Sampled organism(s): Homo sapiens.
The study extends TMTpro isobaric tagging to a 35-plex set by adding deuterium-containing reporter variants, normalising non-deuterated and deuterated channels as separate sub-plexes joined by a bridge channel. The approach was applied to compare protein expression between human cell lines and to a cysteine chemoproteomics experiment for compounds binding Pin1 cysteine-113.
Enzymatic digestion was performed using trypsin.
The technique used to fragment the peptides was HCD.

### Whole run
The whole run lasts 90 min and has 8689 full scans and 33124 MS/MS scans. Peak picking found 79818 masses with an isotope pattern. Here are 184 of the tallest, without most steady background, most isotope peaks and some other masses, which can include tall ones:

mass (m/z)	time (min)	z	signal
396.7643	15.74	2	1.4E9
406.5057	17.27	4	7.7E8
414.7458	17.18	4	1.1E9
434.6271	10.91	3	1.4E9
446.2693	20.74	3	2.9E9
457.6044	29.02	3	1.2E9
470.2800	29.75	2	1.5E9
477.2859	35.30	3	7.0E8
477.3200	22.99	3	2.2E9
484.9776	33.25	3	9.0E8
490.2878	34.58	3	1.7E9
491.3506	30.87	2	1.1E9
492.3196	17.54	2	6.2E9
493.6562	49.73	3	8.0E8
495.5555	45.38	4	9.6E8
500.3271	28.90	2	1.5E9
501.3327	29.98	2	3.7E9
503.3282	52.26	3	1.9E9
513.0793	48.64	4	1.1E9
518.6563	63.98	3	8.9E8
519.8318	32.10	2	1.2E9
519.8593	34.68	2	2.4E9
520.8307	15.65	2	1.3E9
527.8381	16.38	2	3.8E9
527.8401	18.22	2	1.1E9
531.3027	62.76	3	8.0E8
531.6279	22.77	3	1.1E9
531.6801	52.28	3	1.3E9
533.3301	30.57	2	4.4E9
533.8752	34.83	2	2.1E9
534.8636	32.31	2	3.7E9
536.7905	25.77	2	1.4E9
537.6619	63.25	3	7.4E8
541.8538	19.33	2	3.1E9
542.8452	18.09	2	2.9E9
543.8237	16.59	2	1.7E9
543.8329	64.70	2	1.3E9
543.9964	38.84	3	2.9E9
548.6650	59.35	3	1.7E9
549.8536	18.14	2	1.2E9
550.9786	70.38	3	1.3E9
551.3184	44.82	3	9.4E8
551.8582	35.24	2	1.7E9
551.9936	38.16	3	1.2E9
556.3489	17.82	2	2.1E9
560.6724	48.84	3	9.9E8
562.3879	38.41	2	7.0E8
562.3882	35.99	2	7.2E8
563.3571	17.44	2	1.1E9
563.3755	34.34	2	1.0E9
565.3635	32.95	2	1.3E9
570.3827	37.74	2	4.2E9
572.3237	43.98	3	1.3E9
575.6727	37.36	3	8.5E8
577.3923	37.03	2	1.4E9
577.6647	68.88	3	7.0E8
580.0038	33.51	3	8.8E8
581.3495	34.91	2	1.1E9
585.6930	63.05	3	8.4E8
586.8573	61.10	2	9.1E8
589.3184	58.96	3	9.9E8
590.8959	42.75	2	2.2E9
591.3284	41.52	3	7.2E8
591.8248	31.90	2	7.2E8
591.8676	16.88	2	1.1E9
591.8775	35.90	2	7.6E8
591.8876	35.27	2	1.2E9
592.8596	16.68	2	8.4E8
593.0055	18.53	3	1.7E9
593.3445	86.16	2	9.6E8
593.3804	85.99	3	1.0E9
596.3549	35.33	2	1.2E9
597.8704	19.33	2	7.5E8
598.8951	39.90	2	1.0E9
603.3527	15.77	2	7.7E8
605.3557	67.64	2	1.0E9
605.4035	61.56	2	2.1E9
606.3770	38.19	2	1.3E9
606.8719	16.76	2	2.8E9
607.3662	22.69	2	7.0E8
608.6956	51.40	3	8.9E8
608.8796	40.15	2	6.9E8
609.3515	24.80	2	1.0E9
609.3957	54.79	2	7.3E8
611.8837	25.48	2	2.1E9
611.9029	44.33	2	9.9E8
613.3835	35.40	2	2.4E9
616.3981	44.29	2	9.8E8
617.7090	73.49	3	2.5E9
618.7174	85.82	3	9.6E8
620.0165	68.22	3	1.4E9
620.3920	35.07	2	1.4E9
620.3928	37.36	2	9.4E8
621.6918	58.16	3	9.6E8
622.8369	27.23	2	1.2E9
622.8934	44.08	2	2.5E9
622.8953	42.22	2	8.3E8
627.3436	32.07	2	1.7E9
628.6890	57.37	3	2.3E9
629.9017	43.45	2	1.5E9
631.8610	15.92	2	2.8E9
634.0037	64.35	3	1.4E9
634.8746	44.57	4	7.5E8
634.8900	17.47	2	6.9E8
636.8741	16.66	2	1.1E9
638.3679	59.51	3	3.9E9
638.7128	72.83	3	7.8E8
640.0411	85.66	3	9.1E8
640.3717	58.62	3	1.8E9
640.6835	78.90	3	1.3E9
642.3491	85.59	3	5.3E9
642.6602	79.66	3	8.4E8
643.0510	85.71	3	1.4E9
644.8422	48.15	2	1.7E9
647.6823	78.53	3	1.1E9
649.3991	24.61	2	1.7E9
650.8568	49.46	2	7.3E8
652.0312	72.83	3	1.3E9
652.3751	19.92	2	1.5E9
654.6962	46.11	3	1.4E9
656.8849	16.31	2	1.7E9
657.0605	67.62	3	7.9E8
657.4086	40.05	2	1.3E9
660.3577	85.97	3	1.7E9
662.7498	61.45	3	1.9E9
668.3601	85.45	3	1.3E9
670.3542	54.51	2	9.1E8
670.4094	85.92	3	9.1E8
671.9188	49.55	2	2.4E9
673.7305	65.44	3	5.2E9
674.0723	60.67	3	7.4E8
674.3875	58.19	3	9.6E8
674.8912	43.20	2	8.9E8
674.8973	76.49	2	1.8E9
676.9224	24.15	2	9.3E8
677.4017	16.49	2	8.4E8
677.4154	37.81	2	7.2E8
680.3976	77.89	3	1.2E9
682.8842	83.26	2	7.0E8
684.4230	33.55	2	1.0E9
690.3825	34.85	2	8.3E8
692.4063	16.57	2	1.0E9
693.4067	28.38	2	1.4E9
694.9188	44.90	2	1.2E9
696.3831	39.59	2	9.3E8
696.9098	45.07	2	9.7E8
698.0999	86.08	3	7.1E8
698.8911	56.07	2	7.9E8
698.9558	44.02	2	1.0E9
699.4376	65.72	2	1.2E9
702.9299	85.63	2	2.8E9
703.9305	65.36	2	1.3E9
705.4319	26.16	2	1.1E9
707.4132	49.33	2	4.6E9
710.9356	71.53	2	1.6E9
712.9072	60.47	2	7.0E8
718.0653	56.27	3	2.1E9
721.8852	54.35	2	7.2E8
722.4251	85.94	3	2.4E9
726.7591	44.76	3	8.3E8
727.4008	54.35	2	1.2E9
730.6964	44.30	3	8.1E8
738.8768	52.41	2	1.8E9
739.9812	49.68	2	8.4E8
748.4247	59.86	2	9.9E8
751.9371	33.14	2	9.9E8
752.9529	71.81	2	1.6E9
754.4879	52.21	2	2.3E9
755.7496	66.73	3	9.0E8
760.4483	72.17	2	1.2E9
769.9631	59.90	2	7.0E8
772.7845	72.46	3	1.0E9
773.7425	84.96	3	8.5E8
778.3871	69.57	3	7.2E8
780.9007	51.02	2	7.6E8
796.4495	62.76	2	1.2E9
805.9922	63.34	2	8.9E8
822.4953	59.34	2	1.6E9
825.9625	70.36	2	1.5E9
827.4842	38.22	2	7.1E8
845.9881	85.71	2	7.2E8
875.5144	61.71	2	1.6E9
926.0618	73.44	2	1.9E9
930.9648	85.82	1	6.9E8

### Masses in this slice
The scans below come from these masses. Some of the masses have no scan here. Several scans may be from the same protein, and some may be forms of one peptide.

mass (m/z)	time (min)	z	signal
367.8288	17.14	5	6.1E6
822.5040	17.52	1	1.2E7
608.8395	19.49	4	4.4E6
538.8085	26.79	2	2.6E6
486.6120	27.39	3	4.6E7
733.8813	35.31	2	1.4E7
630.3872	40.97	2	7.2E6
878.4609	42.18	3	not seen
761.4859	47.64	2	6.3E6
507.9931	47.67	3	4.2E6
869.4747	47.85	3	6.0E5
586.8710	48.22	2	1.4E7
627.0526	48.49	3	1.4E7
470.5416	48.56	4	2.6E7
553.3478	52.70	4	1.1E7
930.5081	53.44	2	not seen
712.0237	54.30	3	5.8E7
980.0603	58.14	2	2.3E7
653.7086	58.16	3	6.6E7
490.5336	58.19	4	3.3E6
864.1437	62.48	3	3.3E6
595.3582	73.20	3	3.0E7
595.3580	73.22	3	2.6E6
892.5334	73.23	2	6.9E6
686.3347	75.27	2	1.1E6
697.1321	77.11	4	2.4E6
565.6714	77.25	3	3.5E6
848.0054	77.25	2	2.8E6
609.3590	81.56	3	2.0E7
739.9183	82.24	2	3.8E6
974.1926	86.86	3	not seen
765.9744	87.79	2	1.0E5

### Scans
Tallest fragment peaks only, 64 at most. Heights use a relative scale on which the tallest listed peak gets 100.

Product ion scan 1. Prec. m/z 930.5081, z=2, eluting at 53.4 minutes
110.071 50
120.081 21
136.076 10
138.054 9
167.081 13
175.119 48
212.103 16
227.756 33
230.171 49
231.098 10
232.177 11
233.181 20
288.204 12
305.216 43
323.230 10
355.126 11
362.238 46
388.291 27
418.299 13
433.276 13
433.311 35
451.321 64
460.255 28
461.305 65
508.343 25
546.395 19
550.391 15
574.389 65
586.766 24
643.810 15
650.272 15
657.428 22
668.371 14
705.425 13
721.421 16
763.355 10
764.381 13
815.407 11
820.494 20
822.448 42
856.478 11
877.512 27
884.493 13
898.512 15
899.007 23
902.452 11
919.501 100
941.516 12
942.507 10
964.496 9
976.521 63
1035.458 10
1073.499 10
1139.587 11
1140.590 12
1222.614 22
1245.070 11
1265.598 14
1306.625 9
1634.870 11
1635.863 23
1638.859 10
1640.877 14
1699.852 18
Shortlist: {"[TMTpro]-GVLM[Oxidation]YGPPGC[Carbamidomethyl]GK[TMTpro]": "99%"}
Fragment annotation: y1 (451.321), y2 (508.343), y3 (668.371), y5 (822.448), y6 (919.501), y6++ (460.255), y7 (976.521), y8 (1139.587), y9++ (643.810), b1 (362.238), b2 (461.305), b3 (574.389), b4 (721.421), b5 (884.493), b6 (941.516), b4-CH4SO (657.428), b5-CH4SO (820.494), b6-CH4SO (877.512), a2 (433.311), a3 (546.395), parent-CH4SO++ (898.512), imm. Y (136.076), cleaved tag (305.216), parent-CH4SO++ 13C (899.007), y8 13C (1140.590)

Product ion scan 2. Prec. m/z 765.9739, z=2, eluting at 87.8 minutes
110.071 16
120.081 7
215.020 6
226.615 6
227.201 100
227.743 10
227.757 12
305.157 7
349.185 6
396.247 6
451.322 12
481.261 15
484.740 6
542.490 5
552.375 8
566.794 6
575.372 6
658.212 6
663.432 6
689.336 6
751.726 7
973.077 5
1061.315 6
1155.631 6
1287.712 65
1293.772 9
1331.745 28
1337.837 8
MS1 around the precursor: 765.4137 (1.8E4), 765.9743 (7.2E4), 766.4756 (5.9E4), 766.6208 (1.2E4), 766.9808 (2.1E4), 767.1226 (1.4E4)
Shortlist: not identified

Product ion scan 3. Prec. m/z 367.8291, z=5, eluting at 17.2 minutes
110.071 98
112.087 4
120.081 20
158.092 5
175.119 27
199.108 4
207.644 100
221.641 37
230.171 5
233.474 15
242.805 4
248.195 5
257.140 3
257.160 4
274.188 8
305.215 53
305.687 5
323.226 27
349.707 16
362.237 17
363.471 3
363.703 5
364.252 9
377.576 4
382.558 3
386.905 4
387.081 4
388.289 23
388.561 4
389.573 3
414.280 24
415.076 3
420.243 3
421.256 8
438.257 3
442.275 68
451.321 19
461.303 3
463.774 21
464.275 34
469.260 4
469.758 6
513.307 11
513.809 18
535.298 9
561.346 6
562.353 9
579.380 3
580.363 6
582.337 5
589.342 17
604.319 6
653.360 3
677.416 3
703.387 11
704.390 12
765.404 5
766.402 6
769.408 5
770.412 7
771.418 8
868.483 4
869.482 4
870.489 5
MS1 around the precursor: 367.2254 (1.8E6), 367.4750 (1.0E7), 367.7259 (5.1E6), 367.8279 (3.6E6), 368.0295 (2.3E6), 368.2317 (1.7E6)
Shortlist: {"[TMTpro]-HFHK[TMTpro]PEK[TMTpro]": "80%"}
Fragment annotation: y1 (451.321), y2 (580.363), y3 (677.416), b1 (442.275), b1++ (221.641), b2 (589.342), b3++ (363.703), b3+++ (242.805), b4+++ (386.905), y2-H2O (562.353), a1 (414.280), a2 (561.346), imm. H (110.071), imm. F (120.081), cleaved tag (305.215)

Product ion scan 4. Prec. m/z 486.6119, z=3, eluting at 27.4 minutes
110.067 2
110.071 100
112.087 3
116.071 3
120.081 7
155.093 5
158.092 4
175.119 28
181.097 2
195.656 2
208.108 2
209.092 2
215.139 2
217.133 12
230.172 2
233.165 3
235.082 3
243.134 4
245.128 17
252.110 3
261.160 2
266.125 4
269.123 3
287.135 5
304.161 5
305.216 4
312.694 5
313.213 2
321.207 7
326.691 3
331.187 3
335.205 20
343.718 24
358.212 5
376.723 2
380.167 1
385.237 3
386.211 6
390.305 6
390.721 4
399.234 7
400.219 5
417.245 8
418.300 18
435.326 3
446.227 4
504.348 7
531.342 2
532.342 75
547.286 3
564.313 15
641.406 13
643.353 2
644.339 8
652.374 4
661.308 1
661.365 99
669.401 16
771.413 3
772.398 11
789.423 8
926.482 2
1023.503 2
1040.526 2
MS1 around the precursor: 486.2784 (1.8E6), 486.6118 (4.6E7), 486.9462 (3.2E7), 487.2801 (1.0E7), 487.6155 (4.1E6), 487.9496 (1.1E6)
Shortlist: {"[TMTpro]-INHQPFLER": "99%"}
Fragment annotation: y1 (175.119), y2 (304.161), y3 (417.245), y4 (564.313), y5 (661.365), y5++ (331.187), y6 (789.423), y7 (926.482), y8 (1040.526), b1 (418.300), b2 (532.342), b3 (669.401), b3++ (335.205), b4++ (399.234), y1-NH3 (158.092), y2-NH3 (287.135), y3-NH3 (400.219), y4-NH3 (547.286), y5-H2O (643.353), y5-NH3 (644.339), y6-H2O (771.413), y6-NH3 (772.398), y6-H2O++ (386.211), y8-NH3 (1023.503), b3-NH3 (652.374), b3-NH3++ (326.691), b4-NH3++ (390.721), a1 (390.305), a2 (504.348), a3 (641.406), int LE-CO (215.139), int PF-CO (217.133), int FL-CO (233.165), int LE (243.134), int PF (245.128), int NH (252.110), int FL (261.160), int HQ (266.125), int PFL (358.212), int NHQ (380.167), imm. H (110.071), imm. R-NH3 (112.087), imm. F (120.081), cleaved tag (305.216)

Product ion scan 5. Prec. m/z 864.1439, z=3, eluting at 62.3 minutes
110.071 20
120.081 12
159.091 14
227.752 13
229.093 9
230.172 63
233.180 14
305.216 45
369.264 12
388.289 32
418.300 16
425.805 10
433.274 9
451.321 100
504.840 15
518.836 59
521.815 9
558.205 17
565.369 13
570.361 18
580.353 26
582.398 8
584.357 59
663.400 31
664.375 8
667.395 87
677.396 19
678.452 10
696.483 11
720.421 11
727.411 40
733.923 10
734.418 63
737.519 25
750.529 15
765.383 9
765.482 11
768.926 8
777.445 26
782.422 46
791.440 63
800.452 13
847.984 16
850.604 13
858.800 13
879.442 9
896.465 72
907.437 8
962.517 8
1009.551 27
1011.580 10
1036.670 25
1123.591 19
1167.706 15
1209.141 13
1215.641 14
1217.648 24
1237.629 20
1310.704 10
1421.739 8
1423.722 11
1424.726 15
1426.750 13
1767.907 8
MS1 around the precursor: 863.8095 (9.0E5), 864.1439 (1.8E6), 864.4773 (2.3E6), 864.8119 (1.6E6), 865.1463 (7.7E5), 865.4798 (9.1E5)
Shortlist: {"[TMTpro]-K[TMTpro]LGEMWNNLNDSEK[TMTpro]": "99%"}
Fragment annotation: y1 (451.321), y3 (667.395), y4 (782.422), y5 (896.465), y6 (1009.551), y7 (1123.591), y8 (1237.629), y9 (1423.722), b1 (737.519), b1++ (369.264), b2 (850.604), b2++ (425.805), b4 (1036.670), b4++ (518.836), b5 (1167.706), b5++ (584.357), b6++ (677.396), b7++ (734.418), b8++ (791.440), b9++ (847.984), b11++ (962.517), y5-NH3 (879.442), int NN (229.093), imm. W (159.091), cleaved tag (305.216), y9 13C (1424.726)

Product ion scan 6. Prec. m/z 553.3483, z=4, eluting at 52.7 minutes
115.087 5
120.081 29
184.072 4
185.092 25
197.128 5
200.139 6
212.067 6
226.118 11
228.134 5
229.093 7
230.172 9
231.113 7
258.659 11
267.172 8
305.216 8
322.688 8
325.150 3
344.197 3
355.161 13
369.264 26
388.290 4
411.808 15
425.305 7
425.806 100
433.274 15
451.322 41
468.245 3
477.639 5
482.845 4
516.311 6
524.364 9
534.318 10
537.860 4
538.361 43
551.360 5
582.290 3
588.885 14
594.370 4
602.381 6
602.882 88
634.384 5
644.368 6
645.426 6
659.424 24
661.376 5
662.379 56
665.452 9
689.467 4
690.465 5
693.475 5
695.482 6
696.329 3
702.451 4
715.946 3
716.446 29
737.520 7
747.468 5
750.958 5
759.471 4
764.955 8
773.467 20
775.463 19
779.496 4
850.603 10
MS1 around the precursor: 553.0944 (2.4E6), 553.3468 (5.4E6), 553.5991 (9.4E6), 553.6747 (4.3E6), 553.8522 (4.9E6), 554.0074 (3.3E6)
Shortlist: {"[TMTpro]-K[TMTpro]IPQELNNITK[TMTpro]": "99%"}
Fragment annotation: y1 (451.322), y3 (665.452), y4 (779.496), b1 (737.520), b1++ (369.264), b2 (850.603), b2++ (425.806), b4++ (538.361), b5++ (602.882), b6++ (659.424), b7++ (716.446), b8++ (773.467), b5-NH3++ (594.370), b8-NH3++ (764.955), int LN-CO (200.139), int PQ (226.118), int LN (228.134), int NN (229.093), int PQE (355.161), int IPQE (468.245), int PQELN (582.290), int PQELNN (696.329), cleaved tag (305.216)

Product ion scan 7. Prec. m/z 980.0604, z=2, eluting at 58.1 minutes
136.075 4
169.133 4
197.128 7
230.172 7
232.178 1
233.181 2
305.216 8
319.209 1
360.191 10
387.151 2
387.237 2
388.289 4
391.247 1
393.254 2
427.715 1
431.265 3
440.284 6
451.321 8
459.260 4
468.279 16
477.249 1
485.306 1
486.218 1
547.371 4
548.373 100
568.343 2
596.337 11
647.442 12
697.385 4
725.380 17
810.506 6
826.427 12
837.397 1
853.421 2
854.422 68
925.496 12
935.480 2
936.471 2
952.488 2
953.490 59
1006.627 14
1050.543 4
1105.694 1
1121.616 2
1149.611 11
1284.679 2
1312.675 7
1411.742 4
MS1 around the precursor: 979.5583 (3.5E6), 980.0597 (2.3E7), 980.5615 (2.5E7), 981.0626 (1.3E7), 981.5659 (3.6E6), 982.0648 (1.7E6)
Shortlist: {"[TMTpro]-YQEEVPVYVPK[TMTpro]": "99%"}
Fragment annotation: y1 (451.321), y2 (548.373), y3 (647.442), y4 (810.506), y6 (1006.627), y7 (1105.694), b1 (468.279), b2 (596.337), b3 (725.380), b4 (854.422), b5 (953.490), b6 (1050.543), b7 (1149.611), b8 (1312.675), b9 (1411.742), b4-NH3 (837.397), b5-H2O (935.480), b5-NH3 (936.471), a1 (440.284), a2 (568.343), a3 (697.385), a4 (826.427), a5 (925.496), a7 (1121.616), a8 (1284.679), int VP-CO (169.133), int VP (197.128), int PVY (360.191), int QEE (387.151), int VPVY (459.260), int QEEV (486.218), imm. Y (136.075), cleaved tag (305.216)

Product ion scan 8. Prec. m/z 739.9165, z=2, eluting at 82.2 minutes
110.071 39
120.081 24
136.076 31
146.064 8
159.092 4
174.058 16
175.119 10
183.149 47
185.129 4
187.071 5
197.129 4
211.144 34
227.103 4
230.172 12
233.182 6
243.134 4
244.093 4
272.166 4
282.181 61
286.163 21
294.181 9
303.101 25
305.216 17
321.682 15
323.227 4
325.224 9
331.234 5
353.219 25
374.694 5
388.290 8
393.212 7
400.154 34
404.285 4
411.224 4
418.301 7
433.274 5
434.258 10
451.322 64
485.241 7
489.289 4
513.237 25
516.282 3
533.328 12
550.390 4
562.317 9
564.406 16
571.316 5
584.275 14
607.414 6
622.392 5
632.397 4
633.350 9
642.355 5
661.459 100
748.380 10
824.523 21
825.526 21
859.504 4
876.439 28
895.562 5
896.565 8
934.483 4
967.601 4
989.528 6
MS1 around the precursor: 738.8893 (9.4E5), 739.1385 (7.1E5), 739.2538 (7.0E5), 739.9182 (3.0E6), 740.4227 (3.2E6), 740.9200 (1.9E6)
Shortlist: {"[Acetyl]-MEPLAAYPLK[TMTpro]": "99%"}
Fragment annotation: y1 (451.322), y2 (564.406), y3 (661.459), y4 (824.523), y5 (895.562), b1 (174.058), b2 (303.101), b3 (400.154), b4 (513.237), b5 (584.275), a1 (146.064), a4 (485.241), int PLA (282.181), int PLAA (353.219), int EPLA (411.224), int PLAAY (516.282), imm. Y (136.076), cleaved tag (305.216), y4 13C (825.526)

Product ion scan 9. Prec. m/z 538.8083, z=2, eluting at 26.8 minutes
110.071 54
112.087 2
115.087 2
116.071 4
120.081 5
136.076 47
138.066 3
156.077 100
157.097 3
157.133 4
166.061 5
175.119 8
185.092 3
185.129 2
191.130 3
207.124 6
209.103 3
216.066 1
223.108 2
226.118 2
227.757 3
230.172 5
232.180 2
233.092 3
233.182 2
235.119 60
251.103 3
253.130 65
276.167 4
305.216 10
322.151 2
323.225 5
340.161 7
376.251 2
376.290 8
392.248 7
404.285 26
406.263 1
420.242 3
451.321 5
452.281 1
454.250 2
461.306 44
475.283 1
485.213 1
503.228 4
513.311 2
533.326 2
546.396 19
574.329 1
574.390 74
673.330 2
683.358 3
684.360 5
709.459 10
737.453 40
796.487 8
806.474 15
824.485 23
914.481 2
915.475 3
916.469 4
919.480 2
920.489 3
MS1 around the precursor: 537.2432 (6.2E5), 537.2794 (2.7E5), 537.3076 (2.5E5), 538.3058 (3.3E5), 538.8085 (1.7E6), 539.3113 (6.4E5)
Shortlist: {"[TMTpro]-VGIYSPH": "99%"}
Fragment annotation: y1 (156.077), y2 (253.130), y3 (340.161), y4 (503.228), y6 (673.330), b1 (404.285), b2 (461.306), b3 (574.390), b4 (737.453), b5 (824.485), y1-H2O (138.066), y2-H2O (235.119), y3-H2O (322.151), y4-H2O (485.213), b5-H2O (806.474), a1 (376.290), a3 (546.396), a4 (709.459), a5 (796.487), int SP-CO (157.097), int SP (185.092), int YS-CO (223.108), int YS-H2O (233.092), int YS (251.103), imm. H (110.071), imm. Y (136.076), cleaved tag (305.216)

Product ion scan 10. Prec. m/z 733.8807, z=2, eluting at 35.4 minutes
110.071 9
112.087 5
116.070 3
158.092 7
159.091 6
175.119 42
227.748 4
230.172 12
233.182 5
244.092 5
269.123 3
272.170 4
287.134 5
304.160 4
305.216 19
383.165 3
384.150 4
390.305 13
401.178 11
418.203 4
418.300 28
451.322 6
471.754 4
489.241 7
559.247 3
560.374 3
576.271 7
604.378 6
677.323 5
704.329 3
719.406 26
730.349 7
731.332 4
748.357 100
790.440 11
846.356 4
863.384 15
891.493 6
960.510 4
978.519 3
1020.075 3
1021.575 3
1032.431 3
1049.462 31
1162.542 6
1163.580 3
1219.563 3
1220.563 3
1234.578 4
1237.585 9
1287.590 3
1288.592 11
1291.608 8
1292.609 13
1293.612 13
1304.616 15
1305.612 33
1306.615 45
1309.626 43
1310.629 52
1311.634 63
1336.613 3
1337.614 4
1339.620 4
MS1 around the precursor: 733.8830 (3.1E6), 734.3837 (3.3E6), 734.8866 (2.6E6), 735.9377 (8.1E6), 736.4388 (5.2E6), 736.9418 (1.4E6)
Shortlist: {"[TMTpro]-LWDATSANER": "99%"}
Fragment annotation: y1 (175.119), y2 (304.160), y3 (418.203), y4 (489.241), y5 (576.271), y6 (677.323), y7 (748.357), y8 (863.384), y9 (1049.462), b1 (418.300), b2 (604.378), b3 (719.406), b4 (790.440), b5 (891.493), b6 (978.519), b8 (1163.580), y1-NH3 (158.092), y2-NH3 (287.134), y3-NH3 (401.178), y5-NH3 (559.247), y7-H2O (730.349), y7-NH3 (731.332), y8-NH3 (846.356), y9-NH3 (1032.431), b6-H2O (960.510), a1 (390.305), int NE (244.092), imm. R-NH3 (112.087), imm. W (159.091), cleaved tag (305.216)

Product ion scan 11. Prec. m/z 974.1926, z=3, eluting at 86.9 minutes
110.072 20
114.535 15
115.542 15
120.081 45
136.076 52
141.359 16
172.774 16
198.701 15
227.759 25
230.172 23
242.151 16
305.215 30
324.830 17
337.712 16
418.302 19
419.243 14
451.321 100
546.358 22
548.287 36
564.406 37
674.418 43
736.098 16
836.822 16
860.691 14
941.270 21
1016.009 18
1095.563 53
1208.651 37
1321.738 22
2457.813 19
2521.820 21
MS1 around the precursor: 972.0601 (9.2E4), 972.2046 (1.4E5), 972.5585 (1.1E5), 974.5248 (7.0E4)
Shortlist: {"[TMTpro]-LQQYEEIIQSTEEFENALK[TMTpro]": "90%"}
Fragment annotation: y1 (451.321), y2 (564.406), b1 (418.302), b2 (546.358), b3 (674.418), b6 (1095.563), b7 (1208.651), b8 (1321.738), int IQ (242.151), imm. F (120.081), imm. Y (136.076), cleaved tag (305.215)

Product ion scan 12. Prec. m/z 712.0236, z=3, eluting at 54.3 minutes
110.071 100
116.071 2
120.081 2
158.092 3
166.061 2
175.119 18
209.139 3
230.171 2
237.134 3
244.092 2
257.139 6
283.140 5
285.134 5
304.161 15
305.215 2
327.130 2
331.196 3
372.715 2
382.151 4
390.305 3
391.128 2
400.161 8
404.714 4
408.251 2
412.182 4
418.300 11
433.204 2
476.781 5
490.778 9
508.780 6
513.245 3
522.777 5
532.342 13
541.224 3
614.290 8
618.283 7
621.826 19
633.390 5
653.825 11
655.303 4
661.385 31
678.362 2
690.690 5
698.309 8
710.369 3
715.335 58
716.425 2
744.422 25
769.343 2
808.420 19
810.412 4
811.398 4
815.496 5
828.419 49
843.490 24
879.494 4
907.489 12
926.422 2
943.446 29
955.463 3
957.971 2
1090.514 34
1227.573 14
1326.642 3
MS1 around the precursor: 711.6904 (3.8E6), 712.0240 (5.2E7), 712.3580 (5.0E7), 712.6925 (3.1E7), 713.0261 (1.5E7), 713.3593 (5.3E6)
Shortlist: {"[TMTpro]-INEM[Oxidation]VHFDLPGQEER": "99%"}
Fragment annotation: y1 (175.119), y2 (304.161), y3 (433.204), y5 (618.283), y6 (715.335), y7 (828.419), y8 (943.446), y9 (1090.514), y10 (1227.573), y10++ (614.290), y11 (1326.642), b1 (418.300), b2 (532.342), b3 (661.385), b4 (808.420), b5 (907.489), b6++ (522.777), b8++ (653.825), b9++ (710.369), y1-NH3 (158.092), y6-NH3 (698.309), y7-H2O (810.412), y7-NH3 (811.398), y8-NH3 (926.422), b4-CH4SO (744.422), b5-CH4SO (843.490), a1 (390.305), a3 (633.390), a5 (879.494), parent-CH4SO+++ (690.690), int VH-CO (209.139), int VH (237.134), int NE (244.092), int HF-CO (257.139), int PGQ (283.140), int HF (285.134), int NEM[Oxidation] (391.128), int HFD (400.161), int PGQE (412.182), int HFDL (513.245), int PGQEE (541.224), imm. H (110.071), imm. F (120.081), cleaved tag (305.215)

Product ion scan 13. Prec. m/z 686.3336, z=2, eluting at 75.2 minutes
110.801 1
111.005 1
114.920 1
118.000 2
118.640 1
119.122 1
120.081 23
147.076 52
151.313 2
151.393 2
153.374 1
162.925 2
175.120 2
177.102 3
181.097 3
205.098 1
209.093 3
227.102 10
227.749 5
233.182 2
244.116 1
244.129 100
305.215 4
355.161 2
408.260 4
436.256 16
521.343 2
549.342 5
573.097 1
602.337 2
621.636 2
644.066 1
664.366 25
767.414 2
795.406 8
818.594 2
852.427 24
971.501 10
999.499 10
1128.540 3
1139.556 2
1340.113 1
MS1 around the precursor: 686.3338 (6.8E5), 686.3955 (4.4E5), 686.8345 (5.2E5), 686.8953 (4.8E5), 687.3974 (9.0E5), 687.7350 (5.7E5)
Shortlist: {"[TMTpro]-MLDMGFEPQ": "99%"}
Fragment annotation: y1 (147.076), y2 (244.129), b1 (436.256), b2 (549.342), b3 (664.366), b4 (795.406), b5 (852.427), b6 (999.499), b7 (1128.540), y2-NH3 (227.102), y3-H2O (355.161), a1 (408.260), a2 (521.343), a4 (767.414), a6 (971.501), int GF-CO (177.102), int GF (205.098), imm. F (120.081), cleaved tag (305.215)

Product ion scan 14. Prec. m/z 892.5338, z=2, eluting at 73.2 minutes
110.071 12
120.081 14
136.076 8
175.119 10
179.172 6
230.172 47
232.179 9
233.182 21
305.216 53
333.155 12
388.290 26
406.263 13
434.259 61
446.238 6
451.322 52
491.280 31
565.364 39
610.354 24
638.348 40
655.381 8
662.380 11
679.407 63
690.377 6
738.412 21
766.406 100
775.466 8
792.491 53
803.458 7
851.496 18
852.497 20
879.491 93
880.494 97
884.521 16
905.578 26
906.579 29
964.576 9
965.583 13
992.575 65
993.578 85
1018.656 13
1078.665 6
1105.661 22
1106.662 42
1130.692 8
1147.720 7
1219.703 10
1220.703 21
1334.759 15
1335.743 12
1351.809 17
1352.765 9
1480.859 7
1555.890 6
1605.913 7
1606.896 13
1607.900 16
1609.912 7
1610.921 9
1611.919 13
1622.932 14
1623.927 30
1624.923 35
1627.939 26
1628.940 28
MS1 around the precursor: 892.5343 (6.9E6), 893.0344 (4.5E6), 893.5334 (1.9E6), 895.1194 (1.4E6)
Shortlist: {"[TMTpro]-EGFQLLLNNK[TMTpro]": "99%"}
Fragment annotation: y1 (451.322), y2 (565.364), y3 (679.407), y4 (792.491), y5 (905.578), y6 (1018.656), b1 (434.259), b2 (491.280), b3 (638.348), b4 (766.406), b5 (879.491), b6 (992.575), b7 (1105.661), b8 (1219.703), y3-NH3 (662.380), y4-NH3 (775.466), a1 (406.263), a3 (610.354), a4 (738.412), a5 (851.496), a6 (964.576), int GFQ (333.155), int GFQL (446.238), imm. F (120.081), cleaved tag (305.216), a5 13C (852.497), b5 13C (880.494), y5 13C (906.579)

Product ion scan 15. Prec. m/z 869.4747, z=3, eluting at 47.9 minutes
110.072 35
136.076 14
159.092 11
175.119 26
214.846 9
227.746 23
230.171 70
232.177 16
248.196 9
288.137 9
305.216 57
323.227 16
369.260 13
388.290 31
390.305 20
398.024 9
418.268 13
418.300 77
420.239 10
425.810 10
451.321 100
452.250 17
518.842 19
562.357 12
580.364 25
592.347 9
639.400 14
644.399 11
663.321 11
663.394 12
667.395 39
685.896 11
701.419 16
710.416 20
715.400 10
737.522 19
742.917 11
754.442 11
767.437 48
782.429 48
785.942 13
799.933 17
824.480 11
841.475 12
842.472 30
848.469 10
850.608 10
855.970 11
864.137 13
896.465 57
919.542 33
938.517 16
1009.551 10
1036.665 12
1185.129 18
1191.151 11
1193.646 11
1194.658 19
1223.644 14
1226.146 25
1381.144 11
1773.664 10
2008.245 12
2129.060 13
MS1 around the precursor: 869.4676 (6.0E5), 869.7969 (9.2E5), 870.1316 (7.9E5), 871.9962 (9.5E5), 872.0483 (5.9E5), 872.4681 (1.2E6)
Compared with scan 5, this peptide measures about 15.99 Da heavier. Recurring here: that scan's b2++, b4, b4++, y1, y3, y4, y5 and y6. Shifted by that mass, divided by the ion's charge: scan 5's b5++ to 592.347, b9++ to 855.970.
Shortlist: {"[TMTpro]-K[TMTpro]LGEM[Oxidation]WNNLNDSEK[TMTpro]": "99%"}
Fragment annotation: y1 (451.321), y2 (580.364), y3 (667.395), y4 (782.429), y5 (896.465), y6 (1009.551), b1 (737.522), b1++ (369.260), b2 (850.608), b2++ (425.810), b4 (1036.665), b4++ (518.842), b5++ (592.347), b9++ (855.970), y2-H2O (562.357), imm. W (159.092), cleaved tag (305.216)

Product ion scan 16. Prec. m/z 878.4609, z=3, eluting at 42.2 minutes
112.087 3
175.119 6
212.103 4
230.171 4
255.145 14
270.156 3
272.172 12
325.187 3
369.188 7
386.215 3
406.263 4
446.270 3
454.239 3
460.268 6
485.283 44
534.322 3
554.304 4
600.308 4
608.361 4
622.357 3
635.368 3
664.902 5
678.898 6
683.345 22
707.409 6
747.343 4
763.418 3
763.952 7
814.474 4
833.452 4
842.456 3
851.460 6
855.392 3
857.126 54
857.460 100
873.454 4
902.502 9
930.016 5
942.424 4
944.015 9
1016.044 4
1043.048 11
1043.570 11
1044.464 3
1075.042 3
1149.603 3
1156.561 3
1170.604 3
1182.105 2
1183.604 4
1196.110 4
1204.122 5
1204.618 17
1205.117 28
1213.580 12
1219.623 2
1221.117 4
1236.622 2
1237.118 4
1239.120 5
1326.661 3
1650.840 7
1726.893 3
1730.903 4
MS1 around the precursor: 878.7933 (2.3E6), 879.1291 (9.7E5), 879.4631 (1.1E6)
Shortlist: {"[TMTpro]-TQTQRPNLIGLTSGDM[Oxidation]DVNPR": "99%"}
Fragment annotation: y1 (175.119), y2 (272.172), y3 (386.215), y4 (485.283), y5 (600.308), y6 (747.343), b1 (406.263), b2 (534.322), b3 (635.368), b4 (763.418), b5++ (460.268), b8++ (622.357), b9++ (678.898), b10++ (707.409), b11++ (763.952), b12++ (814.474), b15++ (944.015), b17++ (1075.042), y2-NH3 (255.145), y3-NH3 (369.188), y6-CH4SO (683.345), y8-CH4SO (855.392), y9-CH4SO (942.424), y11-CH4SO (1156.561), y12-CH4SO (1213.580), y13-CH4SO (1326.661), y16-CH4SO (1650.840), b5-NH3 (902.502), b20-H2O++ (1221.117), parent-CH4SO+++ (857.126), int PNL (325.187), imm. R-NH3 (112.087), parent-CH4SO+++ 13C (857.460)

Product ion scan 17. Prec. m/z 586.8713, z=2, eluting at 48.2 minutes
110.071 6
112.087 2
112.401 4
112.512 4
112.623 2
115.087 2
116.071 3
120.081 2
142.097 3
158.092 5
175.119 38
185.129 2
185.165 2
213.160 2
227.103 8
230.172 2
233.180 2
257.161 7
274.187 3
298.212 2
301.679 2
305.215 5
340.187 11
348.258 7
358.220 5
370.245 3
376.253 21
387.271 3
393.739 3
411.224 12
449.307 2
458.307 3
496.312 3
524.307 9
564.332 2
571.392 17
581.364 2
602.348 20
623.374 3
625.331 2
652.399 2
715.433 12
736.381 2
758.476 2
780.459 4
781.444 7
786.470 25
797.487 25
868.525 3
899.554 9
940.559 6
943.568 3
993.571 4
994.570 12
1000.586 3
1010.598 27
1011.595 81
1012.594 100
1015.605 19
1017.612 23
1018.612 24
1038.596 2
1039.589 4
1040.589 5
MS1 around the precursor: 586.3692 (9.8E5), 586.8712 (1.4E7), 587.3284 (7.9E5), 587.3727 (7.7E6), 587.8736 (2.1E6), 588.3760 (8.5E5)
Shortlist: {"[TMTpro]-APELALVR": "99%"}
Fragment annotation: y1 (175.119), y2 (274.187), y3 (387.271), y4 (458.307), y5 (571.392), y7 (797.487), b1 (376.253), b3 (602.348), b4 (715.433), b5 (786.470), b6 (899.554), y1-NH3 (158.092), y2-NH3 (257.161), y3-NH3 (370.245), y7-NH3 (780.459), a1 (348.258), a5 (758.476), int LAL (298.212), int PEL (340.187), int PELA (411.224), int PELAL (524.307), int PELALV (623.374), imm. R-NH3 (112.087), cleaved tag (305.215)

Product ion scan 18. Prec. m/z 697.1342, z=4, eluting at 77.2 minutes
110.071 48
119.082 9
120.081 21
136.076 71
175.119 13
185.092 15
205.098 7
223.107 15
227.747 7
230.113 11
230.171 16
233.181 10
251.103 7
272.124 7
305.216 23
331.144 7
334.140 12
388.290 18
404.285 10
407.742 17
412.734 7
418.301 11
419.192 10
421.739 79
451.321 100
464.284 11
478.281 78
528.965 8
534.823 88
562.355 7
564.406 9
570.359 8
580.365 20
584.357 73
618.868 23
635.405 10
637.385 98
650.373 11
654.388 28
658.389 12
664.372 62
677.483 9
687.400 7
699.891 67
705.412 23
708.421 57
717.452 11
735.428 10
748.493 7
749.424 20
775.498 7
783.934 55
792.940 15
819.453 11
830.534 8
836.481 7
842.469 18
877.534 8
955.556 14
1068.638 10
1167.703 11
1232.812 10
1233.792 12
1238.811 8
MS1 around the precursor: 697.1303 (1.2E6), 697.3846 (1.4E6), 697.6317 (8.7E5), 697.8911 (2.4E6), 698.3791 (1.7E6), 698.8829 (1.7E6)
Shortlist: {"[TMTpro]-EIGTHILVC[Carbamidomethyl]AVSYTTQAGEK[TMTpro]": "98%"}
Fragment annotation: y1 (451.321), y2 (580.365), y3 (637.385), y4 (708.421), y5 (836.481), b4 (705.412), b5 (842.469), b5++ (421.739), b6 (955.556), b6++ (478.281), b7 (1068.638), b7++ (534.823), b8 (1167.703), b8++ (584.357), b9++ (664.372), b10++ (699.891), b11++ (749.424), b12++ (792.940), y2-H2O (562.355), y5-NH3 (819.453), b4-H2O (687.400), b5-H2O++ (412.734), b12-H2O++ (783.934), int SY-CO (223.107), int TQ (230.113), int SY (251.103), int VC[Carbamidomethyl]A (331.144), imm. H (110.071), imm. Y (136.076), cleaved tag (305.216)

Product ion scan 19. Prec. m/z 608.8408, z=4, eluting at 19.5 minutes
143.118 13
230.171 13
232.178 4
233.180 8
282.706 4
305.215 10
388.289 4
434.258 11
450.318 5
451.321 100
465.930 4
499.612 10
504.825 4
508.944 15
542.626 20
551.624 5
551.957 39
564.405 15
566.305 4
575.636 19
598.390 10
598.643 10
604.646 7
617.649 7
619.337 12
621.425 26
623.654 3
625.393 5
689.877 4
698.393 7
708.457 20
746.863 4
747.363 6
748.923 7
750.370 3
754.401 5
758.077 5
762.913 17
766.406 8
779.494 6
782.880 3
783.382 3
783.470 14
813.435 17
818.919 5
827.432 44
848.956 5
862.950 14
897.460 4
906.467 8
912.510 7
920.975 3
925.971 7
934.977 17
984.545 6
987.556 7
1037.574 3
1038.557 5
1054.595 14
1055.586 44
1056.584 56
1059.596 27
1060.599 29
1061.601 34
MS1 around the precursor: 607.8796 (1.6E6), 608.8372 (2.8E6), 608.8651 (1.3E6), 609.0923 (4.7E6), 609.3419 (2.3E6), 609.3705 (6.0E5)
Shortlist: {"[TMTpro]-K[TMTpro]RDEEEEEASGLK[TMTpro]": "99%"}
Fragment annotation: y1 (451.321), y2 (564.405), y2++ (282.706), y3 (621.425), y4 (708.457), y5 (779.494), y7 (1037.574), b3++ (504.825), b6++ (698.393), b6+++ (465.930), b7++ (762.913), b7+++ (508.944), b8++ (827.432), b8+++ (551.957), b9++ (862.950), b9+++ (575.636), b10++ (906.467), b10+++ (604.646), b11++ (934.977), b11+++ (623.654), b6-NH3++ (689.877), b7-NH3++ (754.401), b8-NH3++ (818.919), b10-H2O++ (897.460), b11-H2O++ (925.971), cleaved tag (305.215)

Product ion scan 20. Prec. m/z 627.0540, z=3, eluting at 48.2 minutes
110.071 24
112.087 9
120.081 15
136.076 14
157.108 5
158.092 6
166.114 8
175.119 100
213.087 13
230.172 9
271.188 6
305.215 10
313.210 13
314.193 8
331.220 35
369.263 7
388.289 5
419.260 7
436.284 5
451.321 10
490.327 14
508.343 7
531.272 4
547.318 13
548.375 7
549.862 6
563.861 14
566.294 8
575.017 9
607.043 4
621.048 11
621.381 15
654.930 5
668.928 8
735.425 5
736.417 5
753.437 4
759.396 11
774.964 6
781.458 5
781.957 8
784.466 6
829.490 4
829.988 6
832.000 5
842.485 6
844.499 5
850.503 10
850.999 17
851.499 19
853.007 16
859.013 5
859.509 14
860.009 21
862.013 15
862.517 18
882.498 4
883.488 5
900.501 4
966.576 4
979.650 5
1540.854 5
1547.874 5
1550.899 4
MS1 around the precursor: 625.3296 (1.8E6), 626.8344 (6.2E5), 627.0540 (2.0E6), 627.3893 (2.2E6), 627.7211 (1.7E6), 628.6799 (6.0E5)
Shortlist: {"[TMTpro]-K[TMTpro]IEFPLPDRR": "99%"}
Fragment annotation: y1 (175.119), y2 (331.220), y2++ (166.114), y6 (753.437), y7 (900.501), b1++ (369.263), b3 (979.650), b3++ (490.327), b4++ (563.861), b6++ (668.928), b8++ (774.964), b9++ (853.007), y1-H2O (157.108), y1-NH3 (158.092), y2-H2O (313.210), y2-NH3 (314.193), y6-H2O (735.425), y6-NH3 (736.417), y7-H2O (882.498), y7-NH3 (883.488), b9-NH3++ (844.499), parent-H2O+++ (621.048), parent-NH3+++ (621.381), int PD (213.087), imm. R-NH3 (112.087), imm. F (120.081), cleaved tag (305.215)

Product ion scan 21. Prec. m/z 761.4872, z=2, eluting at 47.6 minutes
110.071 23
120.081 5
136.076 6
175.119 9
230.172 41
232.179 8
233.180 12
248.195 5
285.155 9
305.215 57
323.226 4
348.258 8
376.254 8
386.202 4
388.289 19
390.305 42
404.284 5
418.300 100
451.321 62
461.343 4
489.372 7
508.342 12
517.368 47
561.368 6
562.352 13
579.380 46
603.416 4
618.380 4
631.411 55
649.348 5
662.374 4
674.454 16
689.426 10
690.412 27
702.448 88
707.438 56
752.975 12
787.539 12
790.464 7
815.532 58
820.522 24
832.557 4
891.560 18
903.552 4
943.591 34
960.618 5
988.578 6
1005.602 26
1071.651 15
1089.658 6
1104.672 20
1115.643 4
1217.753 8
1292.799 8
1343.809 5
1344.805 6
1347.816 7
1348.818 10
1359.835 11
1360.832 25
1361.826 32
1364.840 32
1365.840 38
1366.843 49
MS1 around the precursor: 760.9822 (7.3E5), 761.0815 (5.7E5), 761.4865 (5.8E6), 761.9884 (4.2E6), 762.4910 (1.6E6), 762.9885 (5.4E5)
Shortlist: {"[TMTpro]-LVNAIQQK[TMTpro]": "99%"}
Fragment annotation: y1 (451.321), y2 (579.380), y3 (707.438), y4 (820.522), y5 (891.560), y6 (1005.602), y7 (1104.672), b1 (418.300), b2 (517.368), b3 (631.411), b4 (702.448), b5 (815.532), b6 (943.591), b7 (1071.651), y2-H2O (561.368), y2-NH3 (562.352), y3-H2O (689.426), y3-NH3 (690.412), y6-NH3 (988.578), a1 (390.305), a2 (489.372), a3 (603.416), a4 (674.454), a5 (787.539), parent-NH3++ (752.975), int VNA (285.155), cleaved tag (305.215)

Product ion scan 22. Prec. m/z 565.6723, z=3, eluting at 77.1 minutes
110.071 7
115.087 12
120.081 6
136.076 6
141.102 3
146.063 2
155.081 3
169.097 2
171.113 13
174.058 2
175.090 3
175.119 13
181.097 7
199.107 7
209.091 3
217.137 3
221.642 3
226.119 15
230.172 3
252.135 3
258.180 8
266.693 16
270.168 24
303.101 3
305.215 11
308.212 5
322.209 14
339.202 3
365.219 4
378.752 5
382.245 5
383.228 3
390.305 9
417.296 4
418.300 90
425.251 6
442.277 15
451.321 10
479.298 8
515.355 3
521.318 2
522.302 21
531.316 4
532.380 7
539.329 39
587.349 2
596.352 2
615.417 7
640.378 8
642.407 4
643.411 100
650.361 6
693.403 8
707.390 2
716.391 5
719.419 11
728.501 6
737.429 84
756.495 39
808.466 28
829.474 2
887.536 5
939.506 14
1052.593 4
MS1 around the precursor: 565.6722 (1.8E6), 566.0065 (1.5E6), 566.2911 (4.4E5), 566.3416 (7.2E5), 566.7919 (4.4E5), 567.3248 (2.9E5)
Shortlist: {"[TMTpro]-LPQLMAPTPPGLR": "99%"}
Fragment annotation: y1 (175.119), y4 (442.277), y4++ (221.642), y5 (539.329), y5++ (270.168), y6 (640.378), y7 (737.429), y8 (808.466), y9 (939.506), y10 (1052.593), b1 (418.300), b2 (515.355), b3 (643.411), b4 (756.495), b5 (887.536), y4-NH3 (425.251), y5-NH3 (522.302), y7-H2O (719.419), a1 (390.305), a3 (615.417), a4 (728.501), int AP-CO (141.102), int PG (155.081), int AP (169.097), int GL (171.113), int PT-H2O (181.097), int PT (199.107), int PQ (226.119), int PPG (252.135), int PQL (339.202), int PPGL (365.219), cleaved tag (305.215)

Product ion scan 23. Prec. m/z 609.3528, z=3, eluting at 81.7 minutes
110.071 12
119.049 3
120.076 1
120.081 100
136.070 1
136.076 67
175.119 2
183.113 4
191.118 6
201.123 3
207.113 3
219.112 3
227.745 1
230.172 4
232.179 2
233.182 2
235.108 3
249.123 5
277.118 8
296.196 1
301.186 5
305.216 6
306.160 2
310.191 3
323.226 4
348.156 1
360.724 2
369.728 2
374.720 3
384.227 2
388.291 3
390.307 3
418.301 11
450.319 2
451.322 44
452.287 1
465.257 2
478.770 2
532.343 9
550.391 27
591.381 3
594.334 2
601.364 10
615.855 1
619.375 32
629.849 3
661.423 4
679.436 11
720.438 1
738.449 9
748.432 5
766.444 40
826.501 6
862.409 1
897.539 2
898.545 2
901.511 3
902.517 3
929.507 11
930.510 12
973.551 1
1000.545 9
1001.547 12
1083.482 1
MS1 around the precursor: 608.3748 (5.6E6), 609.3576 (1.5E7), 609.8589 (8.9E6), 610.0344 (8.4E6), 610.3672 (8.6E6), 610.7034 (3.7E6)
Shortlist: {"[TMTpro]-INSFYAFEVK[TMTpro]": "99%"}
Fragment annotation: y1 (451.322), y2 (550.391), y3 (679.436), y4 (826.501), y5 (897.539), b1 (418.301), b2 (532.343), b3 (619.375), b4 (766.444), b5 (929.507), b6 (1000.545), y3-H2O (661.423), b3-H2O (601.364), b4-H2O (748.432), a1 (390.307), a3 (591.381), a4 (738.449), a5 (901.511), int AF-CO (191.118), int SF-CO (207.113), int AF (219.112), int SF (235.108), int FE-CO (249.123), int FE (277.118), int AFE (348.156), imm. F (120.081), imm. Y (136.076), cleaved tag (305.216), y5 13C (898.545), b5 13C (930.510)

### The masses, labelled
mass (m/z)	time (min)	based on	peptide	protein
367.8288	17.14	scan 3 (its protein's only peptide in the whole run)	[TMTpro]-HFHK[TMTpro]PEK[TMTpro] (uncertain)	DENND5A (or a close relative), if the peptide is right (rests on one peptide)
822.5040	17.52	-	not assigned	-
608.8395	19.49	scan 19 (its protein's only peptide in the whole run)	[TMTpro]-K[TMTpro]RDEEEEEASGLK[TMTpro]	NAA16 (rests on one peptide)
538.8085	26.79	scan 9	[TMTpro]-VGIYSPH	NIF3L1
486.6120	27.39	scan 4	[TMTpro]-INHQPFLER	DDX5
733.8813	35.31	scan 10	[TMTpro]-LWDATSANER	APAF1
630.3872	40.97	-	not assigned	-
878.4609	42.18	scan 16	[TMTpro]-TQTQRPNLIGLTSGDM[Oxidation]DVNPR	RBM27
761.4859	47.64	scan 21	[TMTpro]-LVNAIQQK[TMTpro]	APAF1
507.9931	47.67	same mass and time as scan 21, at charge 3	[TMTpro]-LVNAIQQK[TMTpro]	APAF1
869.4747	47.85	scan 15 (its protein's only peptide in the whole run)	[TMTpro]-K[TMTpro]LGEM[Oxidation]WNNLNDSEK[TMTpro]	HMGB3 (rests on one peptide)
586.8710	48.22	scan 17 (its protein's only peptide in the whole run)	[TMTpro]-APELALVR	PLCD3 (rests on one peptide)
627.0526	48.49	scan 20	[TMTpro]-K[TMTpro]IEFPLPDRR	PSMC4
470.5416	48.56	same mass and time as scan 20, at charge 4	[TMTpro]-K[TMTpro]IEFPLPDRR	PSMC4
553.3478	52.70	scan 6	[TMTpro]-K[TMTpro]IPQELNNITK[TMTpro]	RBM27
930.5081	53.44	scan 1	[TMTpro]-GVLM[Oxidation]YGPPGC[Carbamidomethyl]GK[TMTpro]	PSMC4
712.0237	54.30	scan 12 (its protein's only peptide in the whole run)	[TMTpro]-INEM[Oxidation]VHFDLPGQEER	ATAD3A (rests on one peptide)
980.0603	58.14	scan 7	[TMTpro]-YQEEVPVYVPK[TMTpro]	ZW10
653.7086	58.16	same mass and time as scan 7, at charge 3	[TMTpro]-YQEEVPVYVPK[TMTpro]	ZW10
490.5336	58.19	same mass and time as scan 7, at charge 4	[TMTpro]-YQEEVPVYVPK[TMTpro]	ZW10
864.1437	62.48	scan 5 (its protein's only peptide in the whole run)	[TMTpro]-K[TMTpro]LGEMWNNLNDSEK[TMTpro]	HMGB3 (rests on one peptide)
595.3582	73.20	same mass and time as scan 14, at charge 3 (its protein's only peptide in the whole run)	[TMTpro]-EGFQLLLNNK[TMTpro]	RMDN3 (rests on one peptide)
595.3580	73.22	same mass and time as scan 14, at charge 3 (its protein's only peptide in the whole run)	[TMTpro]-EGFQLLLNNK[TMTpro]	RMDN3 (rests on one peptide)
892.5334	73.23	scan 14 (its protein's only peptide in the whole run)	[TMTpro]-EGFQLLLNNK[TMTpro]	RMDN3 (rests on one peptide)
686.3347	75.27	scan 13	[TMTpro]-MLDMGFEPQ	DDX5 (or a close relative)
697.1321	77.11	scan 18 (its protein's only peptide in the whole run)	[TMTpro]-EIGTHILVC[Carbamidomethyl]AVSYTTQAGEK[TMTpro]	TRAPPC13 (rests on one peptide)
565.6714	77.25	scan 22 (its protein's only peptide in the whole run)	[TMTpro]-LPQLMAPTPPGLR	DOCK6 (rests on one peptide)
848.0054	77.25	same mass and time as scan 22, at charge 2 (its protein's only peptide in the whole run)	[TMTpro]-LPQLMAPTPPGLR	DOCK6 (rests on one peptide)
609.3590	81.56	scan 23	[TMTpro]-INSFYAFEVK[TMTpro]	GPX8
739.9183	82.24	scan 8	[Acetyl]-MEPLAAYPLK[TMTpro]	GPX8
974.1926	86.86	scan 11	[TMTpro]-LQQYEEIIQSTEEFENALK[TMTpro]	ZW10
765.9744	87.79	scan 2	not assigned	-

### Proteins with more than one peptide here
- Scans 1 and 20: 2 peptides of 26S proteasome regulatory subunit 6B (PSMC4, P43686). These scans cover residues 201-212 and 330-339 of its 418 residues.
- Scans 4 and 13: 2 peptides of Probable ATP-dependent RNA helicase DDX5 (DDX5, P17844). These scans cover residues 156-164 and 253-261 of its 614 residues. 1 of the peptides could also come from a close relative.
- Scans 6 and 16: 2 peptides of RNA-binding protein 27 (RBM27, Q9P2N5). These scans cover residues 511-531 and 606-616 of its 1060 residues.
- Scans 7 and 11: 2 peptides of Centromere/kinetochore protein zw10 homolog (ZW10, O43264). These scans cover residues 358-376 and 709-719 of its 779 residues.
- Scans 8 and 23: 2 peptides of Probable glutathione peroxidase 8 (GPX8, Q8TED1). These scans cover residues 1-10 and 44-53 of its 209 residues.
- Scans 10 and 21: 2 peptides of Apoptotic protease-activating factor 1 (APAF1, O14727). These scans cover residues 132-139 and 769-778 of its 1248 residues.